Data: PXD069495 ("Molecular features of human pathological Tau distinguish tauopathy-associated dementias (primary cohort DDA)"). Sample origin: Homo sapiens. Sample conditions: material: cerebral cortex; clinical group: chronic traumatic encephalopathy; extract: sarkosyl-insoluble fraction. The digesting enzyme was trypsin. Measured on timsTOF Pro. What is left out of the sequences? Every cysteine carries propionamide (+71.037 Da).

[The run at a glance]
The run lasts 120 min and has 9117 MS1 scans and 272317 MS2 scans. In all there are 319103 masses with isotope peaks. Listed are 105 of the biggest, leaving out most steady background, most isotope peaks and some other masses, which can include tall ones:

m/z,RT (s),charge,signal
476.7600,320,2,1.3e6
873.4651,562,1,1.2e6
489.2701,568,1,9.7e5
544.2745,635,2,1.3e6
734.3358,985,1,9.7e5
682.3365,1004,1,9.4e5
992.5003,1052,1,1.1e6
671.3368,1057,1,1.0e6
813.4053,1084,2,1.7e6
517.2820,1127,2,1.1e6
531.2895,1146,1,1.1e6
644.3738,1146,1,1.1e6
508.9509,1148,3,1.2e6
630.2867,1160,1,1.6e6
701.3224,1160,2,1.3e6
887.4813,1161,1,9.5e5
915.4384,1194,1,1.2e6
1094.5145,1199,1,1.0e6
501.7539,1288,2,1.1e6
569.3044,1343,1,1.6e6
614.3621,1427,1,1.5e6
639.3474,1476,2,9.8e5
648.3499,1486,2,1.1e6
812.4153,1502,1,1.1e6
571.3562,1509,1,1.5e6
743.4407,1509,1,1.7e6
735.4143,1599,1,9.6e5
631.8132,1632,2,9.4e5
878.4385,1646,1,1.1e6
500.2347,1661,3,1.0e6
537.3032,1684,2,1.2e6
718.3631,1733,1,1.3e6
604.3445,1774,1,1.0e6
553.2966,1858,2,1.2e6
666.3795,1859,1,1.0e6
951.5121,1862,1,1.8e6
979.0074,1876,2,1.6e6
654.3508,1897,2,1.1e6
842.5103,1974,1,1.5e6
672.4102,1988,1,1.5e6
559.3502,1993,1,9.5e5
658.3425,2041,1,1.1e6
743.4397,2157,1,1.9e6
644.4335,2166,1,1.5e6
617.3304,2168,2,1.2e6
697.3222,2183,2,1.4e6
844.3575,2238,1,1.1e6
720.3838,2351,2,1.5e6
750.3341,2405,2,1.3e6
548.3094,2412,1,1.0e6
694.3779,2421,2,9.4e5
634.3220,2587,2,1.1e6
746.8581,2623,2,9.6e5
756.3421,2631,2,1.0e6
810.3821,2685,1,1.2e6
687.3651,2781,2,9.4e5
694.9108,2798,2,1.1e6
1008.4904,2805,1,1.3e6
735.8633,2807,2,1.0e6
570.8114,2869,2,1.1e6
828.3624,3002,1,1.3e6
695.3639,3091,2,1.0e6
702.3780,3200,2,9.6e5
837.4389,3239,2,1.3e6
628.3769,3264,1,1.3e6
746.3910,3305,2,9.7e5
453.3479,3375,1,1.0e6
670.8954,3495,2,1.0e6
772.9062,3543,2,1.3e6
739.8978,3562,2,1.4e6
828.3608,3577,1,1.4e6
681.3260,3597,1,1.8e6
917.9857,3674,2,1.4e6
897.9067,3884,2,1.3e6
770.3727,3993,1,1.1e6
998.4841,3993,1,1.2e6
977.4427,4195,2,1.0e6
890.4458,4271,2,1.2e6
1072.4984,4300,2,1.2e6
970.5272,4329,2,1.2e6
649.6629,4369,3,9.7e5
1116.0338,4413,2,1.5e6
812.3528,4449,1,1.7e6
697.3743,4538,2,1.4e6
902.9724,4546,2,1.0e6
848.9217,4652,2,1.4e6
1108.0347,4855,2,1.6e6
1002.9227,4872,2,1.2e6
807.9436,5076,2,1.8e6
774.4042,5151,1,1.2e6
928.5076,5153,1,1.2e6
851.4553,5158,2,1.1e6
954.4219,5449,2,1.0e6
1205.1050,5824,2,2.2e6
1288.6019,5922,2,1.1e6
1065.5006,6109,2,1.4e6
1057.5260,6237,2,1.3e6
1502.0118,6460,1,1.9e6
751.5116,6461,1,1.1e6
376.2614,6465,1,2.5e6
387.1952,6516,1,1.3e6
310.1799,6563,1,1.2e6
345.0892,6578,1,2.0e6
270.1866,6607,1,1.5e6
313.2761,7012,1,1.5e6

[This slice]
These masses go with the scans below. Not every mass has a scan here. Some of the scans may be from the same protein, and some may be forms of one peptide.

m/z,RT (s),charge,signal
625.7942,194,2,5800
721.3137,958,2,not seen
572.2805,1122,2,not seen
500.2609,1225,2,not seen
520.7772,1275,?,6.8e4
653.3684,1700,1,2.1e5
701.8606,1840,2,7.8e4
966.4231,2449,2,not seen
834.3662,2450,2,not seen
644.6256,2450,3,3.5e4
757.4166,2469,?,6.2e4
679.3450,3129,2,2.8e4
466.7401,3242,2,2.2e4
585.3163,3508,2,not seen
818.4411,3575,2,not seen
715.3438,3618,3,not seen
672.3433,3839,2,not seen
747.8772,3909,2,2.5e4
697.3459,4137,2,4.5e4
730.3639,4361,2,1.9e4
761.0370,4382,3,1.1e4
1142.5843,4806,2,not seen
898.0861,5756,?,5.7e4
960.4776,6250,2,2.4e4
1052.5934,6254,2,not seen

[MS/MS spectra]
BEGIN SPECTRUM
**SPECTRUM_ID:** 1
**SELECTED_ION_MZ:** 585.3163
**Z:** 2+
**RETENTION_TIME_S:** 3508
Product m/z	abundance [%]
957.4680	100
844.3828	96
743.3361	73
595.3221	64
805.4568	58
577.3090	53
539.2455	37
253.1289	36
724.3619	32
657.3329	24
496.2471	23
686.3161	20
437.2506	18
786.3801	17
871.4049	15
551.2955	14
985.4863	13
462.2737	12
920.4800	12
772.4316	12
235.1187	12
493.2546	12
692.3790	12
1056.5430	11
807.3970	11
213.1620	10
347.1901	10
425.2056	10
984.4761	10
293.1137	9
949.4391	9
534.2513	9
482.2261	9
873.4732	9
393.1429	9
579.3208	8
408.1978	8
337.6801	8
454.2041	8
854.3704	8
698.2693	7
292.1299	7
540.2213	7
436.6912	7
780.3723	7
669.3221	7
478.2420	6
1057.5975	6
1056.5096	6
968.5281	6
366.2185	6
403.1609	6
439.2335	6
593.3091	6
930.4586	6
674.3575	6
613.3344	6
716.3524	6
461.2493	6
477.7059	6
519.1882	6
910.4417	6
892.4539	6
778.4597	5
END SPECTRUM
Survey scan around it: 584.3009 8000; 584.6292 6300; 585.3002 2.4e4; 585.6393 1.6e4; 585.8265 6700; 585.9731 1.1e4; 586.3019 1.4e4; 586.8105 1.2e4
Peak assignments: b2 = 213.1620; internal GGYD = 393.1429; y3 = 425.2056; y4 = 482.2261; y5 = 539.2455; y6 = 686.3161; y7 = 743.3361; y8 = 844.3828; y9 = 957.4680; y10 = 1056.5430
Leading candidate: LVLTGFGGYDK - near certain

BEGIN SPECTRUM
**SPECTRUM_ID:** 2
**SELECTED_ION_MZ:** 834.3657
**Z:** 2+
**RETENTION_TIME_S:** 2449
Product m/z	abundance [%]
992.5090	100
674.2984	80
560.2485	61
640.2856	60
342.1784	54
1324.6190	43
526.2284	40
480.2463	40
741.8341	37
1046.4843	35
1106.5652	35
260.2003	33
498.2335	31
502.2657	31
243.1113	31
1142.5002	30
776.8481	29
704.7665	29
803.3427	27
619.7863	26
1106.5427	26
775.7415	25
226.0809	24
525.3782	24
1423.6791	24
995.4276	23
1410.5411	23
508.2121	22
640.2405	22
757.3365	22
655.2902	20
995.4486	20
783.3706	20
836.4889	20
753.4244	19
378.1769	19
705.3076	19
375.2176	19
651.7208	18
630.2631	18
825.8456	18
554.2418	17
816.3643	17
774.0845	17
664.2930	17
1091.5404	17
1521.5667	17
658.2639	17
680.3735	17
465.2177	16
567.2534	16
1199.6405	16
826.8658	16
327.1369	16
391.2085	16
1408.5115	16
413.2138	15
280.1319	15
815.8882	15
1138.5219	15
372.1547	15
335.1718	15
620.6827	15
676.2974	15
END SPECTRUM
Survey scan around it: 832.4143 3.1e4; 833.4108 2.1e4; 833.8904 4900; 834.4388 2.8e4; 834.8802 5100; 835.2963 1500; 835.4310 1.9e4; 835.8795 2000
Peak assignments: y2 = 260.2003; y3 = 375.2176; b5-H2O = 508.2121; b5 = 526.2284; y10^2 = 640.2856; b6-H2O = 655.2902; y5 = 664.2930; b12^2 = 704.7665; y13^2 = 776.8481; prec-NH3^2 = 825.8456; y8 = 995.4276; y9 = 1142.5002; b12 = 1408.5115
Leading candidate: DATTHFETTCDDIK - near certain

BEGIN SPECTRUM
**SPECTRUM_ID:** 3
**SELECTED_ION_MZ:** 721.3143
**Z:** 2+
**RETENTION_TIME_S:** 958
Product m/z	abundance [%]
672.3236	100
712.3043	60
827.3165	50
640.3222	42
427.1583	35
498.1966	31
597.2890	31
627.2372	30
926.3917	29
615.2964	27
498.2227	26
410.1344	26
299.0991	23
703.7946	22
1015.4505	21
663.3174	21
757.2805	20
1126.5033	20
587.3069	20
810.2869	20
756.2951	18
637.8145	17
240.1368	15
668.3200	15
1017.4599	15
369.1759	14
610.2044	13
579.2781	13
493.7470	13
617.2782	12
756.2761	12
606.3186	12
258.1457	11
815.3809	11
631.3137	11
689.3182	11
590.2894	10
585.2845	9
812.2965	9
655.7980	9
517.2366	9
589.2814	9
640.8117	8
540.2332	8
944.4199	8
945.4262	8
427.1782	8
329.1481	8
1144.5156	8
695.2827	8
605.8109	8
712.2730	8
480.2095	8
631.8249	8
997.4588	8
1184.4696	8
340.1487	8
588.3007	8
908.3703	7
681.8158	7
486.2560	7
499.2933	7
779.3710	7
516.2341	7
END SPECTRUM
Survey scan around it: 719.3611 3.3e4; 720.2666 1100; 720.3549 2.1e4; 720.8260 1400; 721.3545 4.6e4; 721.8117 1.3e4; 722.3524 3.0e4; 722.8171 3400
Peak assignments: no assignments
Leading candidate: no confident match

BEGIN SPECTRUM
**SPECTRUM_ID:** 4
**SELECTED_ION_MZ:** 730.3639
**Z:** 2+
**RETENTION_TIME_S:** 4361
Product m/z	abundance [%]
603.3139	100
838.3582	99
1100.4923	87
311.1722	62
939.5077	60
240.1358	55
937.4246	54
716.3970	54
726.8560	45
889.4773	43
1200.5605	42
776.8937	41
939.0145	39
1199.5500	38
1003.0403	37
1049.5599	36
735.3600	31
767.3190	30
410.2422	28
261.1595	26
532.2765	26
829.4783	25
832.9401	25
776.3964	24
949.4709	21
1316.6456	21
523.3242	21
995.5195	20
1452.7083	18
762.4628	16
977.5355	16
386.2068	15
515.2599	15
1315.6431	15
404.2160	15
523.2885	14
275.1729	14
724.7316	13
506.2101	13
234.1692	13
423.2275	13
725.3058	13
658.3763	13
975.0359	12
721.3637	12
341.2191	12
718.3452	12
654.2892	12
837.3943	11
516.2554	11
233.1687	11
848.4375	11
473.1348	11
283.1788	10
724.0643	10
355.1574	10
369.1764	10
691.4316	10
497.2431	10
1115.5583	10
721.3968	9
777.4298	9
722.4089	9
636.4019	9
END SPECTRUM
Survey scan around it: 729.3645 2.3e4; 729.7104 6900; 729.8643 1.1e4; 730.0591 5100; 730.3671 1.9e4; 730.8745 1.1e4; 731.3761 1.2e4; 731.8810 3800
Peak assignments: a2 = 233.1687; b2 = 261.1595; y4 = 506.2101; b4 = 523.2885; prec-H2O^2 = 721.3637; y6 = 767.3190; y7 = 838.3582; y8 = 937.4246; y9 = 1100.4923; y10 = 1199.5500; y10 M+1 = 1200.5605
Leading candidate: FLVYVANFDEKD - near certain

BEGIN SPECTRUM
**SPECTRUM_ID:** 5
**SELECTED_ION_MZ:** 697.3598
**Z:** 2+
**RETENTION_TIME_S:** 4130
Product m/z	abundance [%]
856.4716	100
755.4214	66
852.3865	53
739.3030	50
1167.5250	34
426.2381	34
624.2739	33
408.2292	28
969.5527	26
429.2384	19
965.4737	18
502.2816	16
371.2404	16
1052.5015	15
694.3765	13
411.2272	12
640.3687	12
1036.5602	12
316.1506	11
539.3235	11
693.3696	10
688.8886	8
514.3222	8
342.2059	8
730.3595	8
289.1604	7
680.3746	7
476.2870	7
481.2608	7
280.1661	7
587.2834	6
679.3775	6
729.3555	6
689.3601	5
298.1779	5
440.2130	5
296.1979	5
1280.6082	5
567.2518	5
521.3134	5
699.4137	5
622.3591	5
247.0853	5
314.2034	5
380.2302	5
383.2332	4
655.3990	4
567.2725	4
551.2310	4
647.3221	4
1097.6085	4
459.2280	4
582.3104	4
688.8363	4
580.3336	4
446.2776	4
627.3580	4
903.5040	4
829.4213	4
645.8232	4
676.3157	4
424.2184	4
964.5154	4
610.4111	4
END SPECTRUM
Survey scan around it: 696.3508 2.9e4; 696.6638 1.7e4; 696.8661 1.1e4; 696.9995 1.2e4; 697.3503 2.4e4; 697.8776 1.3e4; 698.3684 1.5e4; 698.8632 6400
Peak assignments: y2 = 289.1604; a3 = 314.2034; internal LDS = 316.1506; b3 = 342.2059; b4-H2O = 411.2272; b4 = 429.2384; y4 = 567.2518; y5 = 624.2739; b6 = 655.3990; prec-NH3^2 = 688.8363; y6 = 739.3030; y7 = 852.3865; y8 = 965.4737; y9 = 1052.5015; y10 = 1167.5250; y11 = 1280.6082
Leading candidate: ILDSLLDGYDNR - near certain

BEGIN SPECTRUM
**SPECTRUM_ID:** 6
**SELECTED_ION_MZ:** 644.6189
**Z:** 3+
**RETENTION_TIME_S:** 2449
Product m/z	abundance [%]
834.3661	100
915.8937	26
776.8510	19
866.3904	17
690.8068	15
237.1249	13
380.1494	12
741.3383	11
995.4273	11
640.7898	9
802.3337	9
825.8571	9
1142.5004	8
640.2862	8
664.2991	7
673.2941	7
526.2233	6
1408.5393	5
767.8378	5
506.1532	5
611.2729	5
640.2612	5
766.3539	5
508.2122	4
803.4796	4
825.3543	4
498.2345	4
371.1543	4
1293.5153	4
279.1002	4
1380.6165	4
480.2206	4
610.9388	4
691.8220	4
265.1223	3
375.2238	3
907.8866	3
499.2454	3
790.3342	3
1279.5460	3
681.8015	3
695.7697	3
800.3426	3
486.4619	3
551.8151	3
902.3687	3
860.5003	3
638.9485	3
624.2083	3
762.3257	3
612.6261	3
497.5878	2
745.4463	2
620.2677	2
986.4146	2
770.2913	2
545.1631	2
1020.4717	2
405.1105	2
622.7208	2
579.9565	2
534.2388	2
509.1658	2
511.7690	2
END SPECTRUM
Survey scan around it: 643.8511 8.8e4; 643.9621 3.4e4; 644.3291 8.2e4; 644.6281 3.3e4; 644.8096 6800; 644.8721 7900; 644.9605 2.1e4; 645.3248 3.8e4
Relative to scan 2, this peptide measures about 264.12 Da heavier. Recurring here: scan 2's y3, y5, y8, y9, y10^2 and y13^2. Moved by the same mass: scan 2's b5 to 790.3342 (b7 here).
Peak assignments: a2 = 237.1249; b2 = 265.1223; internal YD = 279.1002; y3 = 375.2238; b3 = 380.1494; internal CDD = 405.1105; internal TCDD = 506.1532; prec-NH3^3 = 638.9485; y10^2 = 640.2862; y10^2 M+1 = 640.7898; y5 = 664.2991; y11-H2O^2 = 681.8015; y11^2 = 690.8068; y12^2 = 741.3383; y13-H2O^2 = 767.8378; y13^2 = 776.8510; b7 = 790.3342; y14-H2O^2 = 825.3543; y14-NH3^2 = 825.8571; y14^2 = 834.3661; y7 = 866.3904; y15^2 = 915.8937; y8 = 995.4273; y9 = 1142.5004; y10 = 1279.5460; y11 = 1380.6165
Leading candidate: TYDATTHFETTCDDIK - near certain

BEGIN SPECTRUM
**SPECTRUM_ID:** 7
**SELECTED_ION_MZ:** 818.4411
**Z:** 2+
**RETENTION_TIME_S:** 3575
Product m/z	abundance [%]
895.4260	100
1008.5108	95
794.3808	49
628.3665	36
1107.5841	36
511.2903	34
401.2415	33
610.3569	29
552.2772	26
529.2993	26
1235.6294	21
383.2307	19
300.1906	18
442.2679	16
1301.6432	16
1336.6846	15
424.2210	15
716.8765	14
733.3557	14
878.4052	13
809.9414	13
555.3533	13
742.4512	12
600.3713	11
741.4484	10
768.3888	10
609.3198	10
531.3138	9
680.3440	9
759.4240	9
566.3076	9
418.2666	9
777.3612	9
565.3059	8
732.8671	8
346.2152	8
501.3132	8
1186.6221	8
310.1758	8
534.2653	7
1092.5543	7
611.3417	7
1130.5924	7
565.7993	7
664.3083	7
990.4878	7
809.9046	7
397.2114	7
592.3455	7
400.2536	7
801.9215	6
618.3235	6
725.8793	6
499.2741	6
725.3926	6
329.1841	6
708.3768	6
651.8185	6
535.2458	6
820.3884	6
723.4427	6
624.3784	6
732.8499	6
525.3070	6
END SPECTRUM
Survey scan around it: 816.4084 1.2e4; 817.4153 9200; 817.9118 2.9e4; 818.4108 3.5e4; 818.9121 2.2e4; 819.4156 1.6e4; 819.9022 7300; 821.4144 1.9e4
Peak assignments: b3 = 300.1906; y2 = 310.1758; internal TQV = 329.1841; b4-H2O = 383.2307; b4 = 401.2415; y3 = 424.2210; internal VLTQ = 442.2679; b5-H2O = 511.2903; b5 = 529.2993; y4-H2O = 534.2653; y4-NH3 = 535.2458; y4 = 552.2772; a6 = 600.3713; y10-H2O^2 = 609.3198; b6-H2O = 610.3569; b6-NH3 = 611.3417; y10^2 = 618.3235; b6 = 628.3665; y5 = 680.3440; y12-NH3^2 = 716.8765; b7-H2O = 723.4427; y12^2 = 725.3926; b7 = 741.4484; y6-NH3 = 777.3612; y6 = 794.3808; y7-NH3 = 878.4052; y7 = 895.4260; y8-H2O = 990.4878; y8 = 1008.5108; y9 = 1107.5841; y10 = 1235.6294; y11 = 1336.6846
Leading candidate: SVLTQVLTNQQNYK - near certain

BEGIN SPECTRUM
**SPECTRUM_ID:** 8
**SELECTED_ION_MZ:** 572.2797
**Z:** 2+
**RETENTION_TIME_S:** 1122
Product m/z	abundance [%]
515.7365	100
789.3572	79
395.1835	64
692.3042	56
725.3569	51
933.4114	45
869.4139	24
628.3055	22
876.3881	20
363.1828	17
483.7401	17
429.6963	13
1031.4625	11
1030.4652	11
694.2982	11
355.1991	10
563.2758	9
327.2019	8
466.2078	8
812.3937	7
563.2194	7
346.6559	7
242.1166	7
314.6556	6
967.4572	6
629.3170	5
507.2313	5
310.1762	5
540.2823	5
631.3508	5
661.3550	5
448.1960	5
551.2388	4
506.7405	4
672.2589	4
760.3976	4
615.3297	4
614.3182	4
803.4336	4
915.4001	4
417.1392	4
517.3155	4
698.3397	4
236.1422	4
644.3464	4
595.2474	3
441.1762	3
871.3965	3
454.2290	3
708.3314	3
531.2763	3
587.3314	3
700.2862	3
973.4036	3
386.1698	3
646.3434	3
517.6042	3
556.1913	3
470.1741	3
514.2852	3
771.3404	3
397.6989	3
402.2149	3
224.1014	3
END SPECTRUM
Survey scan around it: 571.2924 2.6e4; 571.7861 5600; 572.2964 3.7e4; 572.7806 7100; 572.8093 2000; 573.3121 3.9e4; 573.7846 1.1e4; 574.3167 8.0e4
Peak assignments: y6-CH4SO^2 = 314.6556; a4 = 327.2019; y6^2 = 346.6559; b4 = 355.1991; y7-CH4SO^2 = 363.1828; y7^2 = 395.1835; y8-H2O^2 = 429.6963; y4-H2O = 448.1960; y4 = 466.2078; y10-CH4SO^2 = 483.7401; y10^2 = 515.7365; prec-CH4SO^2 = 540.2823; prec-H2O^2 = 563.2758; y5 = 595.2474; y6-CH4SO = 628.3055; y6 = 692.3042; y7-CH4SO = 725.3569; y7-H2O = 771.3404; y7 = 789.3572; y8-CH4SO = 812.3937; y9-CH4SO = 869.4139; y8 = 876.3881; y9-H2O = 915.4001; y9 = 933.4114; y10 = 1030.4652; y10 M+1 = 1031.4625
Leading candidate: IPGSPPESM[Oxidation]GR - near certain

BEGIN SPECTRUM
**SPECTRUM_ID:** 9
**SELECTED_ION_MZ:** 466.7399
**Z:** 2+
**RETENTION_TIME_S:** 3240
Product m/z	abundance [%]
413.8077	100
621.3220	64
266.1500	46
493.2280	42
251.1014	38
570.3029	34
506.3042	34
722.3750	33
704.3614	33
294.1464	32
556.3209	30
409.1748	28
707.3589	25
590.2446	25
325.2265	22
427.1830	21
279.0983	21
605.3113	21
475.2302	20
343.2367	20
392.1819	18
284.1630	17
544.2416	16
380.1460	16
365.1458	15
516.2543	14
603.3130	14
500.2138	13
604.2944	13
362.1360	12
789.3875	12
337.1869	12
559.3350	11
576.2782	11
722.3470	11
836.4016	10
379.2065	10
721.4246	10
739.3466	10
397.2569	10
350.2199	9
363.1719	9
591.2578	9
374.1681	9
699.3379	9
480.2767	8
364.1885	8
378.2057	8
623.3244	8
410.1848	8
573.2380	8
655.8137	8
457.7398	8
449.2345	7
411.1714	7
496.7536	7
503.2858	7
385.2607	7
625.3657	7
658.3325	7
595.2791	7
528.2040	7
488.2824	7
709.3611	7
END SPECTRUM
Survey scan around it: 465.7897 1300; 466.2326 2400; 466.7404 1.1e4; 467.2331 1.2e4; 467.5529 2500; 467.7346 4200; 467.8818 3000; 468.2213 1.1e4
Peak assignments: no assignments
Leading candidate: none found

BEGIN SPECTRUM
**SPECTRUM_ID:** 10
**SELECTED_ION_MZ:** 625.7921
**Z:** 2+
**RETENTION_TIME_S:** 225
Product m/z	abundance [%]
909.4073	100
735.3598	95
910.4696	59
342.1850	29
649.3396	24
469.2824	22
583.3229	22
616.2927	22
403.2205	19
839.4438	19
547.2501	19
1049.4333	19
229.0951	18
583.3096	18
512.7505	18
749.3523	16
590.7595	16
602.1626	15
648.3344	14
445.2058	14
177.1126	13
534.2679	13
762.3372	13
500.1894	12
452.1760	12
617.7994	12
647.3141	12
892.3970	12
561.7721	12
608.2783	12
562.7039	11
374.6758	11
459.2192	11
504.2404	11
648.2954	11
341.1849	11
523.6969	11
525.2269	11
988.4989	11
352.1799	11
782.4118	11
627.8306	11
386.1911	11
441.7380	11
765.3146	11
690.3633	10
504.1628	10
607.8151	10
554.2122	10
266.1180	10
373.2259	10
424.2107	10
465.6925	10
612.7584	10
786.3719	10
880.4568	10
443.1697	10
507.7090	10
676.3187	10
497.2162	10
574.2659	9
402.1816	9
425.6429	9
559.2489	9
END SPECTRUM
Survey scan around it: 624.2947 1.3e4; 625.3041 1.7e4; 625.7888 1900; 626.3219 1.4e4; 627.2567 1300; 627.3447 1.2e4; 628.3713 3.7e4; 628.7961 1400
Peak assignments: b3 = 229.0951; internal NLC = 402.1816; y8 = 648.3344; y9 = 735.3598; y10-NH3 = 892.3970; y10 = 909.4073
Leading candidate: GGNLCSGGASTAGK - very likely

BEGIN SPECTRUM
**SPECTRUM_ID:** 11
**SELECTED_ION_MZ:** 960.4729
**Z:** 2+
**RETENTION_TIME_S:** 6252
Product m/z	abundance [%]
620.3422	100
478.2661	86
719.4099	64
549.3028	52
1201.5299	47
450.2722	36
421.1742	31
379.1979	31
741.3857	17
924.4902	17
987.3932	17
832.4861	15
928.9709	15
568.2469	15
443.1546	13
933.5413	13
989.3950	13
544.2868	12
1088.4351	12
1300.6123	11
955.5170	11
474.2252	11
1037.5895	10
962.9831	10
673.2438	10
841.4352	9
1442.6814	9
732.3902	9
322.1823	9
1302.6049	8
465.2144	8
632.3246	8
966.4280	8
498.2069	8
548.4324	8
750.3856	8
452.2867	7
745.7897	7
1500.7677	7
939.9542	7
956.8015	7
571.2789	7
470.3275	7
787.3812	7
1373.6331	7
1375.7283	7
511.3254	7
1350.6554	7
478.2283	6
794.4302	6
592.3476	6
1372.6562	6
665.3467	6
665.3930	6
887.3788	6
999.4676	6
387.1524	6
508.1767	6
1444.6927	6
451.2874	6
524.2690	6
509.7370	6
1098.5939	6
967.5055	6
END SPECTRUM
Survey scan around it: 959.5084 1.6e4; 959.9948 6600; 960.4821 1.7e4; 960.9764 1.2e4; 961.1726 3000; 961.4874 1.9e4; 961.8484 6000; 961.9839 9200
Peak assignments: y4 = 549.3028; y6 = 719.4099; y7 = 832.4861; b9 = 1088.4351; b10 = 1201.5299; b11 = 1300.6123; b13 = 1442.6814
Leading candidate: DHICKDM[Oxidation]SALVAARM[Oxidation]R - very likely

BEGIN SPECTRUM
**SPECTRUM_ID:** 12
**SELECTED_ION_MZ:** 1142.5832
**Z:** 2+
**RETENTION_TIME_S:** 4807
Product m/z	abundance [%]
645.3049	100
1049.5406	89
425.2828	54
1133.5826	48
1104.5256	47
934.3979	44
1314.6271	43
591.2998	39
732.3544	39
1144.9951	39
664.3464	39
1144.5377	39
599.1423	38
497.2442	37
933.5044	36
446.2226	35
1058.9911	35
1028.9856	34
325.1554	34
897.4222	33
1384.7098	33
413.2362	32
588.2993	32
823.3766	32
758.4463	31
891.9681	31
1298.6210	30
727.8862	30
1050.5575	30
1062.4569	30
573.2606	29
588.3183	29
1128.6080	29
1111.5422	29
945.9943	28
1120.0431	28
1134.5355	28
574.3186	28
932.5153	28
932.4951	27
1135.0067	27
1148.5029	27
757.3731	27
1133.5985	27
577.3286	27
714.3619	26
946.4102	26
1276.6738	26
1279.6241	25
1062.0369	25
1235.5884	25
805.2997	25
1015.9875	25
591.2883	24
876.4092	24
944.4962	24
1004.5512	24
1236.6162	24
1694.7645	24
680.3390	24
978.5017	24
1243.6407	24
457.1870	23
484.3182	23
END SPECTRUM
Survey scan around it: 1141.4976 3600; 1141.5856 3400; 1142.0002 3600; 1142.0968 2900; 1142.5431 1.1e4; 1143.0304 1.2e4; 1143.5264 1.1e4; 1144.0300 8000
Peak assignments: y5 = 577.3286; y6 = 664.3464; b8-H2O = 876.4092; y10 = 1049.5406; b10-H2O = 1104.5256; prec-H2O^2 = 1133.5826
Leading candidate: ESSSLVQYDLIGQTVSSETIK - toss-up

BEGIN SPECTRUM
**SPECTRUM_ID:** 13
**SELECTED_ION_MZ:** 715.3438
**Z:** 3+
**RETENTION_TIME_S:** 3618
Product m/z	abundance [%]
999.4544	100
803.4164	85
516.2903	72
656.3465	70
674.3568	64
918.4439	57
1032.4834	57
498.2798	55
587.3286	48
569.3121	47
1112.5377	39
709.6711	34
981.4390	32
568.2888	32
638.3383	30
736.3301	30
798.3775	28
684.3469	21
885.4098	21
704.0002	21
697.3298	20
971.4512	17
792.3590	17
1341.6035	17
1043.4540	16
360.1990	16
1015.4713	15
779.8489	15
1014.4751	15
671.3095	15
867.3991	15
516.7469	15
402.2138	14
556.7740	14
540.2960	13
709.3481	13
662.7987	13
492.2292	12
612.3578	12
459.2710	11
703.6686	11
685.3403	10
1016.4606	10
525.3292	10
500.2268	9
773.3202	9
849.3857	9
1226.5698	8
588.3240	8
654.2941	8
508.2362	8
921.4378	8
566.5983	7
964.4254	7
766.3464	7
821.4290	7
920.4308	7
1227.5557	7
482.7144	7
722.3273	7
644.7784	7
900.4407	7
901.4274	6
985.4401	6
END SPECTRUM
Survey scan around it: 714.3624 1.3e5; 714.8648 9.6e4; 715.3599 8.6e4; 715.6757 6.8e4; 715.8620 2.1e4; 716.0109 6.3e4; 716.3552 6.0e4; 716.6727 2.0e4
Peak assignments: y11^2 = 671.3095; prec-H2O^3 = 709.3481; prec-NH3^3 = 709.6711; b8 = 803.4164; b9-H2O = 900.4407; b9 = 918.4439; y8 = 1014.4751; y8 M+1 = 1015.4713; b11-H2O = 1112.5377; y10 = 1226.5698; y11 = 1341.6035
Leading candidate: AALYVGDLDPDVTEDM[Oxidation]LYK - toss-up

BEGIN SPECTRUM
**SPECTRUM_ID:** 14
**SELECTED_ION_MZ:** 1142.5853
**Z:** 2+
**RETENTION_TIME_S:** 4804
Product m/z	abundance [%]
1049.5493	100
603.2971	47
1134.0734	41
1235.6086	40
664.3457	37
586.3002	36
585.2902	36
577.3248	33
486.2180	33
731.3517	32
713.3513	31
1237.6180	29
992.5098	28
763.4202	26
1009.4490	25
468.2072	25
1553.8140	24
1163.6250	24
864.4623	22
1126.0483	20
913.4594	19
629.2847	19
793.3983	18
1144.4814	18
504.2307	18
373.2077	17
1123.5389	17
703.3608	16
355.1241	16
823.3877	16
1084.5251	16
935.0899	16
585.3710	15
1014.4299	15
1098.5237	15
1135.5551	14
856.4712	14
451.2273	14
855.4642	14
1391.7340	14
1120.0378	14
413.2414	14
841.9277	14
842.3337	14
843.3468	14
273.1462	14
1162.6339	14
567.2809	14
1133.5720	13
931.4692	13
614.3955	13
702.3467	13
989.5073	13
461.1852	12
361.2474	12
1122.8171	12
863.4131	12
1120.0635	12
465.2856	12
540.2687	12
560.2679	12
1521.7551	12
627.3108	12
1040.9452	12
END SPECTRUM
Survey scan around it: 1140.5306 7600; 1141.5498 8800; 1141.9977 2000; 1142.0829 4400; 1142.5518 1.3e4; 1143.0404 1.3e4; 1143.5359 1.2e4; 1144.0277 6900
Peak assignments: y3 = 361.2474; b5-H2O = 486.2180; b5 = 504.2307; y5 = 577.3248; b6-H2O = 585.2902; b6 = 603.2971; y6 = 664.3457; a7 = 703.3608; b7-H2O = 713.3513; b7 = 731.3517; y7 = 763.4202; y8 = 864.4623; y9 = 992.5098; b9 = 1009.4490; y10 = 1049.5493; prec-H2O^2 = 1133.5720; prec-NH3^2 = 1134.0734; y11 = 1162.6339; b11 = 1235.6086; b14 = 1521.7551; y14 = 1553.8140
Leading candidate: ESSSLVQYDLIGQTVSSETIK - near certain

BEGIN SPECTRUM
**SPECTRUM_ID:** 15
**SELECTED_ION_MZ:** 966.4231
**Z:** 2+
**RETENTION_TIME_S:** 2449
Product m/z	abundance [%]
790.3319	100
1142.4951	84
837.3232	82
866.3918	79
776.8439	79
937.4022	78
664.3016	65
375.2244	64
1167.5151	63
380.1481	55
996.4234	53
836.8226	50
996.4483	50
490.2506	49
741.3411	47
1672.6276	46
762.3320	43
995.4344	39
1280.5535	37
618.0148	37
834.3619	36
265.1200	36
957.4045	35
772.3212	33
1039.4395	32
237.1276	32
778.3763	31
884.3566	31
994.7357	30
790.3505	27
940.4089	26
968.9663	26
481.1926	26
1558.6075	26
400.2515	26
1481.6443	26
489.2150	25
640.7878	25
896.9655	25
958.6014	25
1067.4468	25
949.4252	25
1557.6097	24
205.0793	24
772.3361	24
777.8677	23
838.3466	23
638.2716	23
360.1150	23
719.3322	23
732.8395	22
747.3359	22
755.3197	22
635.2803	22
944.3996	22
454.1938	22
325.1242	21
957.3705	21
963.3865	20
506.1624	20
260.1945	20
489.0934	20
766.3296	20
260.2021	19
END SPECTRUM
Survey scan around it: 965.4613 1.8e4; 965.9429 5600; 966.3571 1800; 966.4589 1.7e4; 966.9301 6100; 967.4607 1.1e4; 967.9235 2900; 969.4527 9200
The same neutral mass as scan 6, at another charge and at about the same time. Shared peaks include that scan's y3, y5, y7, y8, y9, y12^2, y13^2 and y14^2.
Peak assignments: a2 = 237.1276; y2 = 260.1945; b2 = 265.1200; y3 = 375.2244; b3 = 380.1481; y8-H2O^2 = 489.2150; y4 = 490.2506; y5 = 664.3016; y12^2 = 741.3411; y6-H2O = 747.3359; b7-H2O = 772.3212; y13^2 = 776.8439; b7 = 790.3319; y14^2 = 834.3619; b14^2 = 836.8226; b14^2 M+1 = 837.3232; y7 = 866.3918; b15-H2O^2 = 884.3566; b8 = 937.4022; prec-H2O^2 = 957.4045; y8 = 995.4344; y9 = 1142.4951; b10 = 1167.5151; y12 = 1481.6443; b13 = 1557.6097; b13 M+1 = 1558.6075; b14 = 1672.6276
Leading candidate: TYDATTHFETTCDDIK - near certain

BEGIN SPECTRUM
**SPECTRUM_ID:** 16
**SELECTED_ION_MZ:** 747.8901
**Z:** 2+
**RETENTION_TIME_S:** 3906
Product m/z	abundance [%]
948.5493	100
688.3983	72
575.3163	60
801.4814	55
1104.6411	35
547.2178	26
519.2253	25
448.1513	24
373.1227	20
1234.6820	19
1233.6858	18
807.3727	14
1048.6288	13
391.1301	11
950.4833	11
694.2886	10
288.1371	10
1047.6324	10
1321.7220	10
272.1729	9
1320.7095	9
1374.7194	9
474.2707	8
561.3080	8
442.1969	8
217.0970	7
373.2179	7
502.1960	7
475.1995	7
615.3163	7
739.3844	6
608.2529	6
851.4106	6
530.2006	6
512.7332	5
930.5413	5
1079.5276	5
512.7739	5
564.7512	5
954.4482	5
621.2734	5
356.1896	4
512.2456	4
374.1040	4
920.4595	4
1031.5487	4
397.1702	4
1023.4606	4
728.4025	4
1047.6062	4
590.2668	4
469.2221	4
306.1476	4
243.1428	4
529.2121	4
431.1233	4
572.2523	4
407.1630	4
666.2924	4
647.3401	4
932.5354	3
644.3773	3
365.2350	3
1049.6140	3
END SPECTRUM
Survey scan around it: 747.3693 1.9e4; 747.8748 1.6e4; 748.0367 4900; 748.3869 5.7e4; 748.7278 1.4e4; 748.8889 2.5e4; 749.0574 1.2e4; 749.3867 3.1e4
Peak assignments: y2 = 272.1729; y3-NH3 = 356.1896; b3-H2O = 373.1227; y3 = 373.2179; b3 = 391.1301; b4 = 448.1513; y4 = 474.2707; a5 = 519.2253; b5-H2O = 529.2121; b5 = 547.2178; y5 = 575.3163; a6 = 666.2924; y6 = 688.3983; b6 = 694.2886; prec-NH3^2 = 739.3844; y7 = 801.4814; b7 = 807.3727; b8 = 920.4595; y8-H2O = 930.5413; y8 = 948.5493; y9 = 1047.6324; y9 M+1 = 1048.6288; y10 = 1104.6411; y11 = 1233.6858; y11 M+1 = 1234.6820; y12 = 1320.7095; y12 M+1 = 1321.7220
Leading candidate: CSEGVFLLTTTPR - near certain

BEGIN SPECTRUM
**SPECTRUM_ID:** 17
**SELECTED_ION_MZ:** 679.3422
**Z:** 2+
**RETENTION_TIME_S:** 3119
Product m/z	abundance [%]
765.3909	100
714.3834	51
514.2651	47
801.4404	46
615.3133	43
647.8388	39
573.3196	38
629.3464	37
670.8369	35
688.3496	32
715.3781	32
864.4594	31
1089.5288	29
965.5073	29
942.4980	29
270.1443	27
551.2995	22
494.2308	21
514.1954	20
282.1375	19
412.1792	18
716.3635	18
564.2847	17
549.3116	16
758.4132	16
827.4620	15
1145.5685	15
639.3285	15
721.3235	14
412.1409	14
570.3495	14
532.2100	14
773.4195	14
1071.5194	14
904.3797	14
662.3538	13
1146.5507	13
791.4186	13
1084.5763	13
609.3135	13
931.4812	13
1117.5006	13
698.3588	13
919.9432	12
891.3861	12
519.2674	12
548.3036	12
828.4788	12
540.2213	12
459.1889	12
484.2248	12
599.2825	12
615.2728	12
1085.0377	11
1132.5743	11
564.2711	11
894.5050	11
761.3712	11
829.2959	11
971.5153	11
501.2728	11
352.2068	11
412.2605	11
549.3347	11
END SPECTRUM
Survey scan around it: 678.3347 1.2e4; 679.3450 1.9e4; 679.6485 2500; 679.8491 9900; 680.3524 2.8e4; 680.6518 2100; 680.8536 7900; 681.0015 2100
Peak assignments: b6 = 549.3116; b8 = 765.3909; y10-H2O = 1071.5194; y10 = 1089.5288; y11 = 1146.5507
Leading candidate: IPGSPPESM[Oxidation]GRGR as its M+1 isotope - long shot; else IP[Oxidation]GSPPESMGRGR as its M+1 isotope - long shot

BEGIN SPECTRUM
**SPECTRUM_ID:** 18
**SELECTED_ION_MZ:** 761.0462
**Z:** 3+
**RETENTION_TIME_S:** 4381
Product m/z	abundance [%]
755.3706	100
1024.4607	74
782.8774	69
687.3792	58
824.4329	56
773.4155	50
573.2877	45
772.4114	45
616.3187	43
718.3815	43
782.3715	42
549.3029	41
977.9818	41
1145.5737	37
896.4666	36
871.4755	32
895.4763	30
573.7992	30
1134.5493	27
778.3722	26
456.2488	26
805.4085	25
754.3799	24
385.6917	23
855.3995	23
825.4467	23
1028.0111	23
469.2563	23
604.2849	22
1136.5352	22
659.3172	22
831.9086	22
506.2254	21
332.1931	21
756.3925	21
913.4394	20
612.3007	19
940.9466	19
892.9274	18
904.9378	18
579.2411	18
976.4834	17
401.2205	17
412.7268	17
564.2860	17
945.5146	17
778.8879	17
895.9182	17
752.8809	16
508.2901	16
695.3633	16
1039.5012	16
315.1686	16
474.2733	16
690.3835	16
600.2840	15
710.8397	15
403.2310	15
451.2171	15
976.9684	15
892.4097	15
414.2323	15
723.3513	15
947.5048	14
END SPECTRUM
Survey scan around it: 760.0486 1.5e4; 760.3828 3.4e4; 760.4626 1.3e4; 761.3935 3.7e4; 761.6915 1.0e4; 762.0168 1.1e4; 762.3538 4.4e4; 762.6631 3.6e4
Peak assignments: y3-NH3 = 315.1686; y3 = 332.1931; y4 = 403.2310; y8^2 = 412.7268; y5 = 474.2733; y7 = 687.3792; prec-NH3^3 = 755.3706; y8 = 824.4329; y9 = 895.4763; b15-NH3^2 = 895.9182; b18^2 = 1039.5012; b9-H2O = 1134.5493
Leading candidate: K[Formyl]SDIYVCMISFAHNVAAQGK - long shot; else [Formyl]-KSDIYVCMISFAHNVAAQGK - long shot

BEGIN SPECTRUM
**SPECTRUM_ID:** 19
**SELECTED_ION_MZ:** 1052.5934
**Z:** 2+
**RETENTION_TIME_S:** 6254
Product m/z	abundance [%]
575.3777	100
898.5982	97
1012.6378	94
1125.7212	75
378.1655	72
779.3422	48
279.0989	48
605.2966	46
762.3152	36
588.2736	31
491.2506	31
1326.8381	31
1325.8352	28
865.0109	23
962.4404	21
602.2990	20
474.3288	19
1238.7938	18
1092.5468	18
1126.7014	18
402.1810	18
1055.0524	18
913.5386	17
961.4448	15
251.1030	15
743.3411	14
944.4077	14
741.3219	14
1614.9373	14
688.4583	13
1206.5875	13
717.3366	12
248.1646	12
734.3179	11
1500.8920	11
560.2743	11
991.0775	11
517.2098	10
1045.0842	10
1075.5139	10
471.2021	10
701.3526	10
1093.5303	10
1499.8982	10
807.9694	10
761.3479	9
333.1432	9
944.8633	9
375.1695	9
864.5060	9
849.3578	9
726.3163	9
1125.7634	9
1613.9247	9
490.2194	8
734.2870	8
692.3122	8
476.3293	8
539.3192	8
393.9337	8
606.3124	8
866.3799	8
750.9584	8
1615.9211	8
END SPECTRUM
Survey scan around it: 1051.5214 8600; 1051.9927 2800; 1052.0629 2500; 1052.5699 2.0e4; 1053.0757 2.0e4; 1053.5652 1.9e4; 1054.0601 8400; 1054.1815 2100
Peak assignments: y2 = 248.1646; a2 = 251.1030; b2 = 279.0989; internal CSI = 375.1695; b3 = 378.1655; internal LNC = 402.1810; y4 = 474.3288; b4 = 491.2506; y5 = 575.3777; b5-NH3 = 588.2736; b5 = 605.2966; y6 = 688.4583; b6-NH3 = 762.3152; b6 = 779.3422; b7-NH3 = 849.3578; b7 = 866.3799; y8 = 898.5982; y16^2 = 913.5386; b8-H2O = 961.4448; b8-NH3 = 962.4404; y9 = 1012.6378; b9-NH3 = 1075.5139; b9 = 1092.5468; y10 = 1125.7212; b10 = 1206.5875; y11 = 1238.7938; y12 = 1325.8352; y12 M+1 = 1326.8381; y13 = 1499.8982; y13 M+1 = 1500.8920; y14 = 1613.9247; y14 M+1 = 1614.9373
Leading candidate: DYVLNCSILNPLLTLLTK - near certain

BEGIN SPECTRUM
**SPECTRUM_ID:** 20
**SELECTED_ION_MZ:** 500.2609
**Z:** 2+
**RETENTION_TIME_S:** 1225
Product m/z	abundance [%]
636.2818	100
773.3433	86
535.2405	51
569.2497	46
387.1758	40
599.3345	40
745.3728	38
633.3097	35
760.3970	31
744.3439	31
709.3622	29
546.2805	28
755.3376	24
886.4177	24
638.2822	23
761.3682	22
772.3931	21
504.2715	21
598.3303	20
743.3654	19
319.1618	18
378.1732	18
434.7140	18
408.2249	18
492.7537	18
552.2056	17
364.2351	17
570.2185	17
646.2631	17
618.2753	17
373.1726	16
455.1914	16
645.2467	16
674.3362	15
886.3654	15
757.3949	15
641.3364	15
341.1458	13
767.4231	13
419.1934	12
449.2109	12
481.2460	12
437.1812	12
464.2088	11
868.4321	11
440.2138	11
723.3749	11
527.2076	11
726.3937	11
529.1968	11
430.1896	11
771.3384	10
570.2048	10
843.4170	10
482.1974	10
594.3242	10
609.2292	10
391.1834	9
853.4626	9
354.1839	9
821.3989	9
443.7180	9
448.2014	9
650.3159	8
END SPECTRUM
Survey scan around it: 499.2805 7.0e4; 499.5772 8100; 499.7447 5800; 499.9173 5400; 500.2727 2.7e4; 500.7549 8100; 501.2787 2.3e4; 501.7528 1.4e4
Peak assignments: y3 = 319.1618; b3 = 364.2351; y7-H2O^2 = 378.1732; y7^2 = 387.1758; y4-H2O = 430.1896; y8-H2O^2 = 434.7140; y8^2 = 443.7180; y4 = 448.2014; internal HTSE = 455.1914; y5 = 535.2405; y6-H2O = 618.2753; y6 = 636.2818; y7-H2O = 755.3376; y7 = 773.3433
Leading candidate: IIHTSEDGK - near certain

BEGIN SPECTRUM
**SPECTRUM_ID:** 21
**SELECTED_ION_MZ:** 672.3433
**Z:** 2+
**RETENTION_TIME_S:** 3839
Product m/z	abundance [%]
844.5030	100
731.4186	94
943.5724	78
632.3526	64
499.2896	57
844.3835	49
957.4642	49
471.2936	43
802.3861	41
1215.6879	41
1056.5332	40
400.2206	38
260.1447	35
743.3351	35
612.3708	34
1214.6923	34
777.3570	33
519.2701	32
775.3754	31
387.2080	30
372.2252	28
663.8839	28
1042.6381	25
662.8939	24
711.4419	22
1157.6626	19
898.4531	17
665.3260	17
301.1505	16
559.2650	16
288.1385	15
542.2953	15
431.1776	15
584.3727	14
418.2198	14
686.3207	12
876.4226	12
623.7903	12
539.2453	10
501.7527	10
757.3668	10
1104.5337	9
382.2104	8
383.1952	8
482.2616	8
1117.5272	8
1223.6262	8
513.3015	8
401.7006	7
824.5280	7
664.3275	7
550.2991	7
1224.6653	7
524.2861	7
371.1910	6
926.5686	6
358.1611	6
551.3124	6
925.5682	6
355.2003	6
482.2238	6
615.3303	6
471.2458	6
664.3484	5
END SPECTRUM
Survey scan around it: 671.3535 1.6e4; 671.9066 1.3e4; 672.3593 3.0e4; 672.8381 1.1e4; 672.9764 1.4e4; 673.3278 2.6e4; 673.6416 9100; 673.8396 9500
Relative to scan 1, this peptide measures about 174.05 Da heavier. Shared peaks include that scan's y4, y5, y6, y7, y8, y9 and y10. Moved by the same mass: scan 1's b2 to 387.2080 (b3 here).
Peak assignments: a2 = 260.1447; b2 = 288.1385; b3 = 387.2080; y4 = 482.2238; y5 = 539.2453; y6 = 686.3207; y7 = 743.3351; y8 = 844.3835; y9 = 957.4642; y10 = 1056.5332
Leading candidate: CLVLTGFGGYDK - near certain

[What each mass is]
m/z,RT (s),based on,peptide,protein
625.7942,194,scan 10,GGNLCSGGASTAGK,UBR3
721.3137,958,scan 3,unknown,-
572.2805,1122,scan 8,IPGSPPESM[Oxidation]GR,GDI2
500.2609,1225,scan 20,IIHTSEDGK,CNR1
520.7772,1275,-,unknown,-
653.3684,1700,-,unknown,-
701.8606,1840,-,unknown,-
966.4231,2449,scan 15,TYDATTHFETTCDDIK,GDI2
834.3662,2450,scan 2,DATTHFETTCDDIK,GDI2
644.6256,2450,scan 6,TYDATTHFETTCDDIK,GDI2
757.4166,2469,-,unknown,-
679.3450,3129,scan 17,IPGSPPESM[Oxidation]GRGR as its M+1 isotope (only a guess),"GDI2, if the peptide is right"
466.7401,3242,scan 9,unknown,-
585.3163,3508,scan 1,LVLTGFGGYDK,VAT1
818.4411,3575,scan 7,SVLTQVLTNQQNYK,UBR3
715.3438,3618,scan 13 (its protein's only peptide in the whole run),AALYVGDLDPDVTEDM[Oxidation]LYK (uncertain),"PABPC5, if the peptide is right (rests on one peptide)"
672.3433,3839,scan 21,CLVLTGFGGYDK,VAT1
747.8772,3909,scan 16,CSEGVFLLTTTPR,SFPQ
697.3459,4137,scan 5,ILDSLLDGYDNR,GABRA4
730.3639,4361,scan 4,FLVYVANFDEKD,GDI2
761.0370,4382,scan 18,K[Formyl]SDIYVCMISFAHNVAAQGK (only a guess),"GDI2, if the peptide is right"
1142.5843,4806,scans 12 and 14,ESSSLVQYDLIGQTVSSETIK,GABRA4
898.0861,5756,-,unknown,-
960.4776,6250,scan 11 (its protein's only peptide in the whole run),DHICKDM[Oxidation]SALVAARM[Oxidation]R,DNMT1 (rests on one peptide)
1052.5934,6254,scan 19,DYVLNCSILNPLLTLLTK,KPNA6

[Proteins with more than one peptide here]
- Scans 1 and 21: 2 peptides of Synaptic vesicle membrane protein VAT-1 homolog (VAT1, Q99536). These scans cover residues 50-61 of its 393 residues.
- Scans 2, 4, 6, 8 and 15: 4 peptides of Rab GDP dissociation inhibitor beta (GDI2, P50395). These scans cover residues 58-68, 143-154 and 403-418 of its 445 residues. Scans 17 and 18 may belong here too.
- Scans 5 and 14: 2 peptides of Gamma-aminobutyric acid receptor subunit alpha-4 (GABRA4, P48169). These scans cover residues 51-62 and 217-237 of its 554 residues. Scan 12 may belong here too.
- Scans 7 and 10: 2 peptides of E3 ubiquitin-protein ligase UBR3 (UBR3, Q6ZT12). These scans cover residues 264-277 and 1467-1480 of its 1888 residues.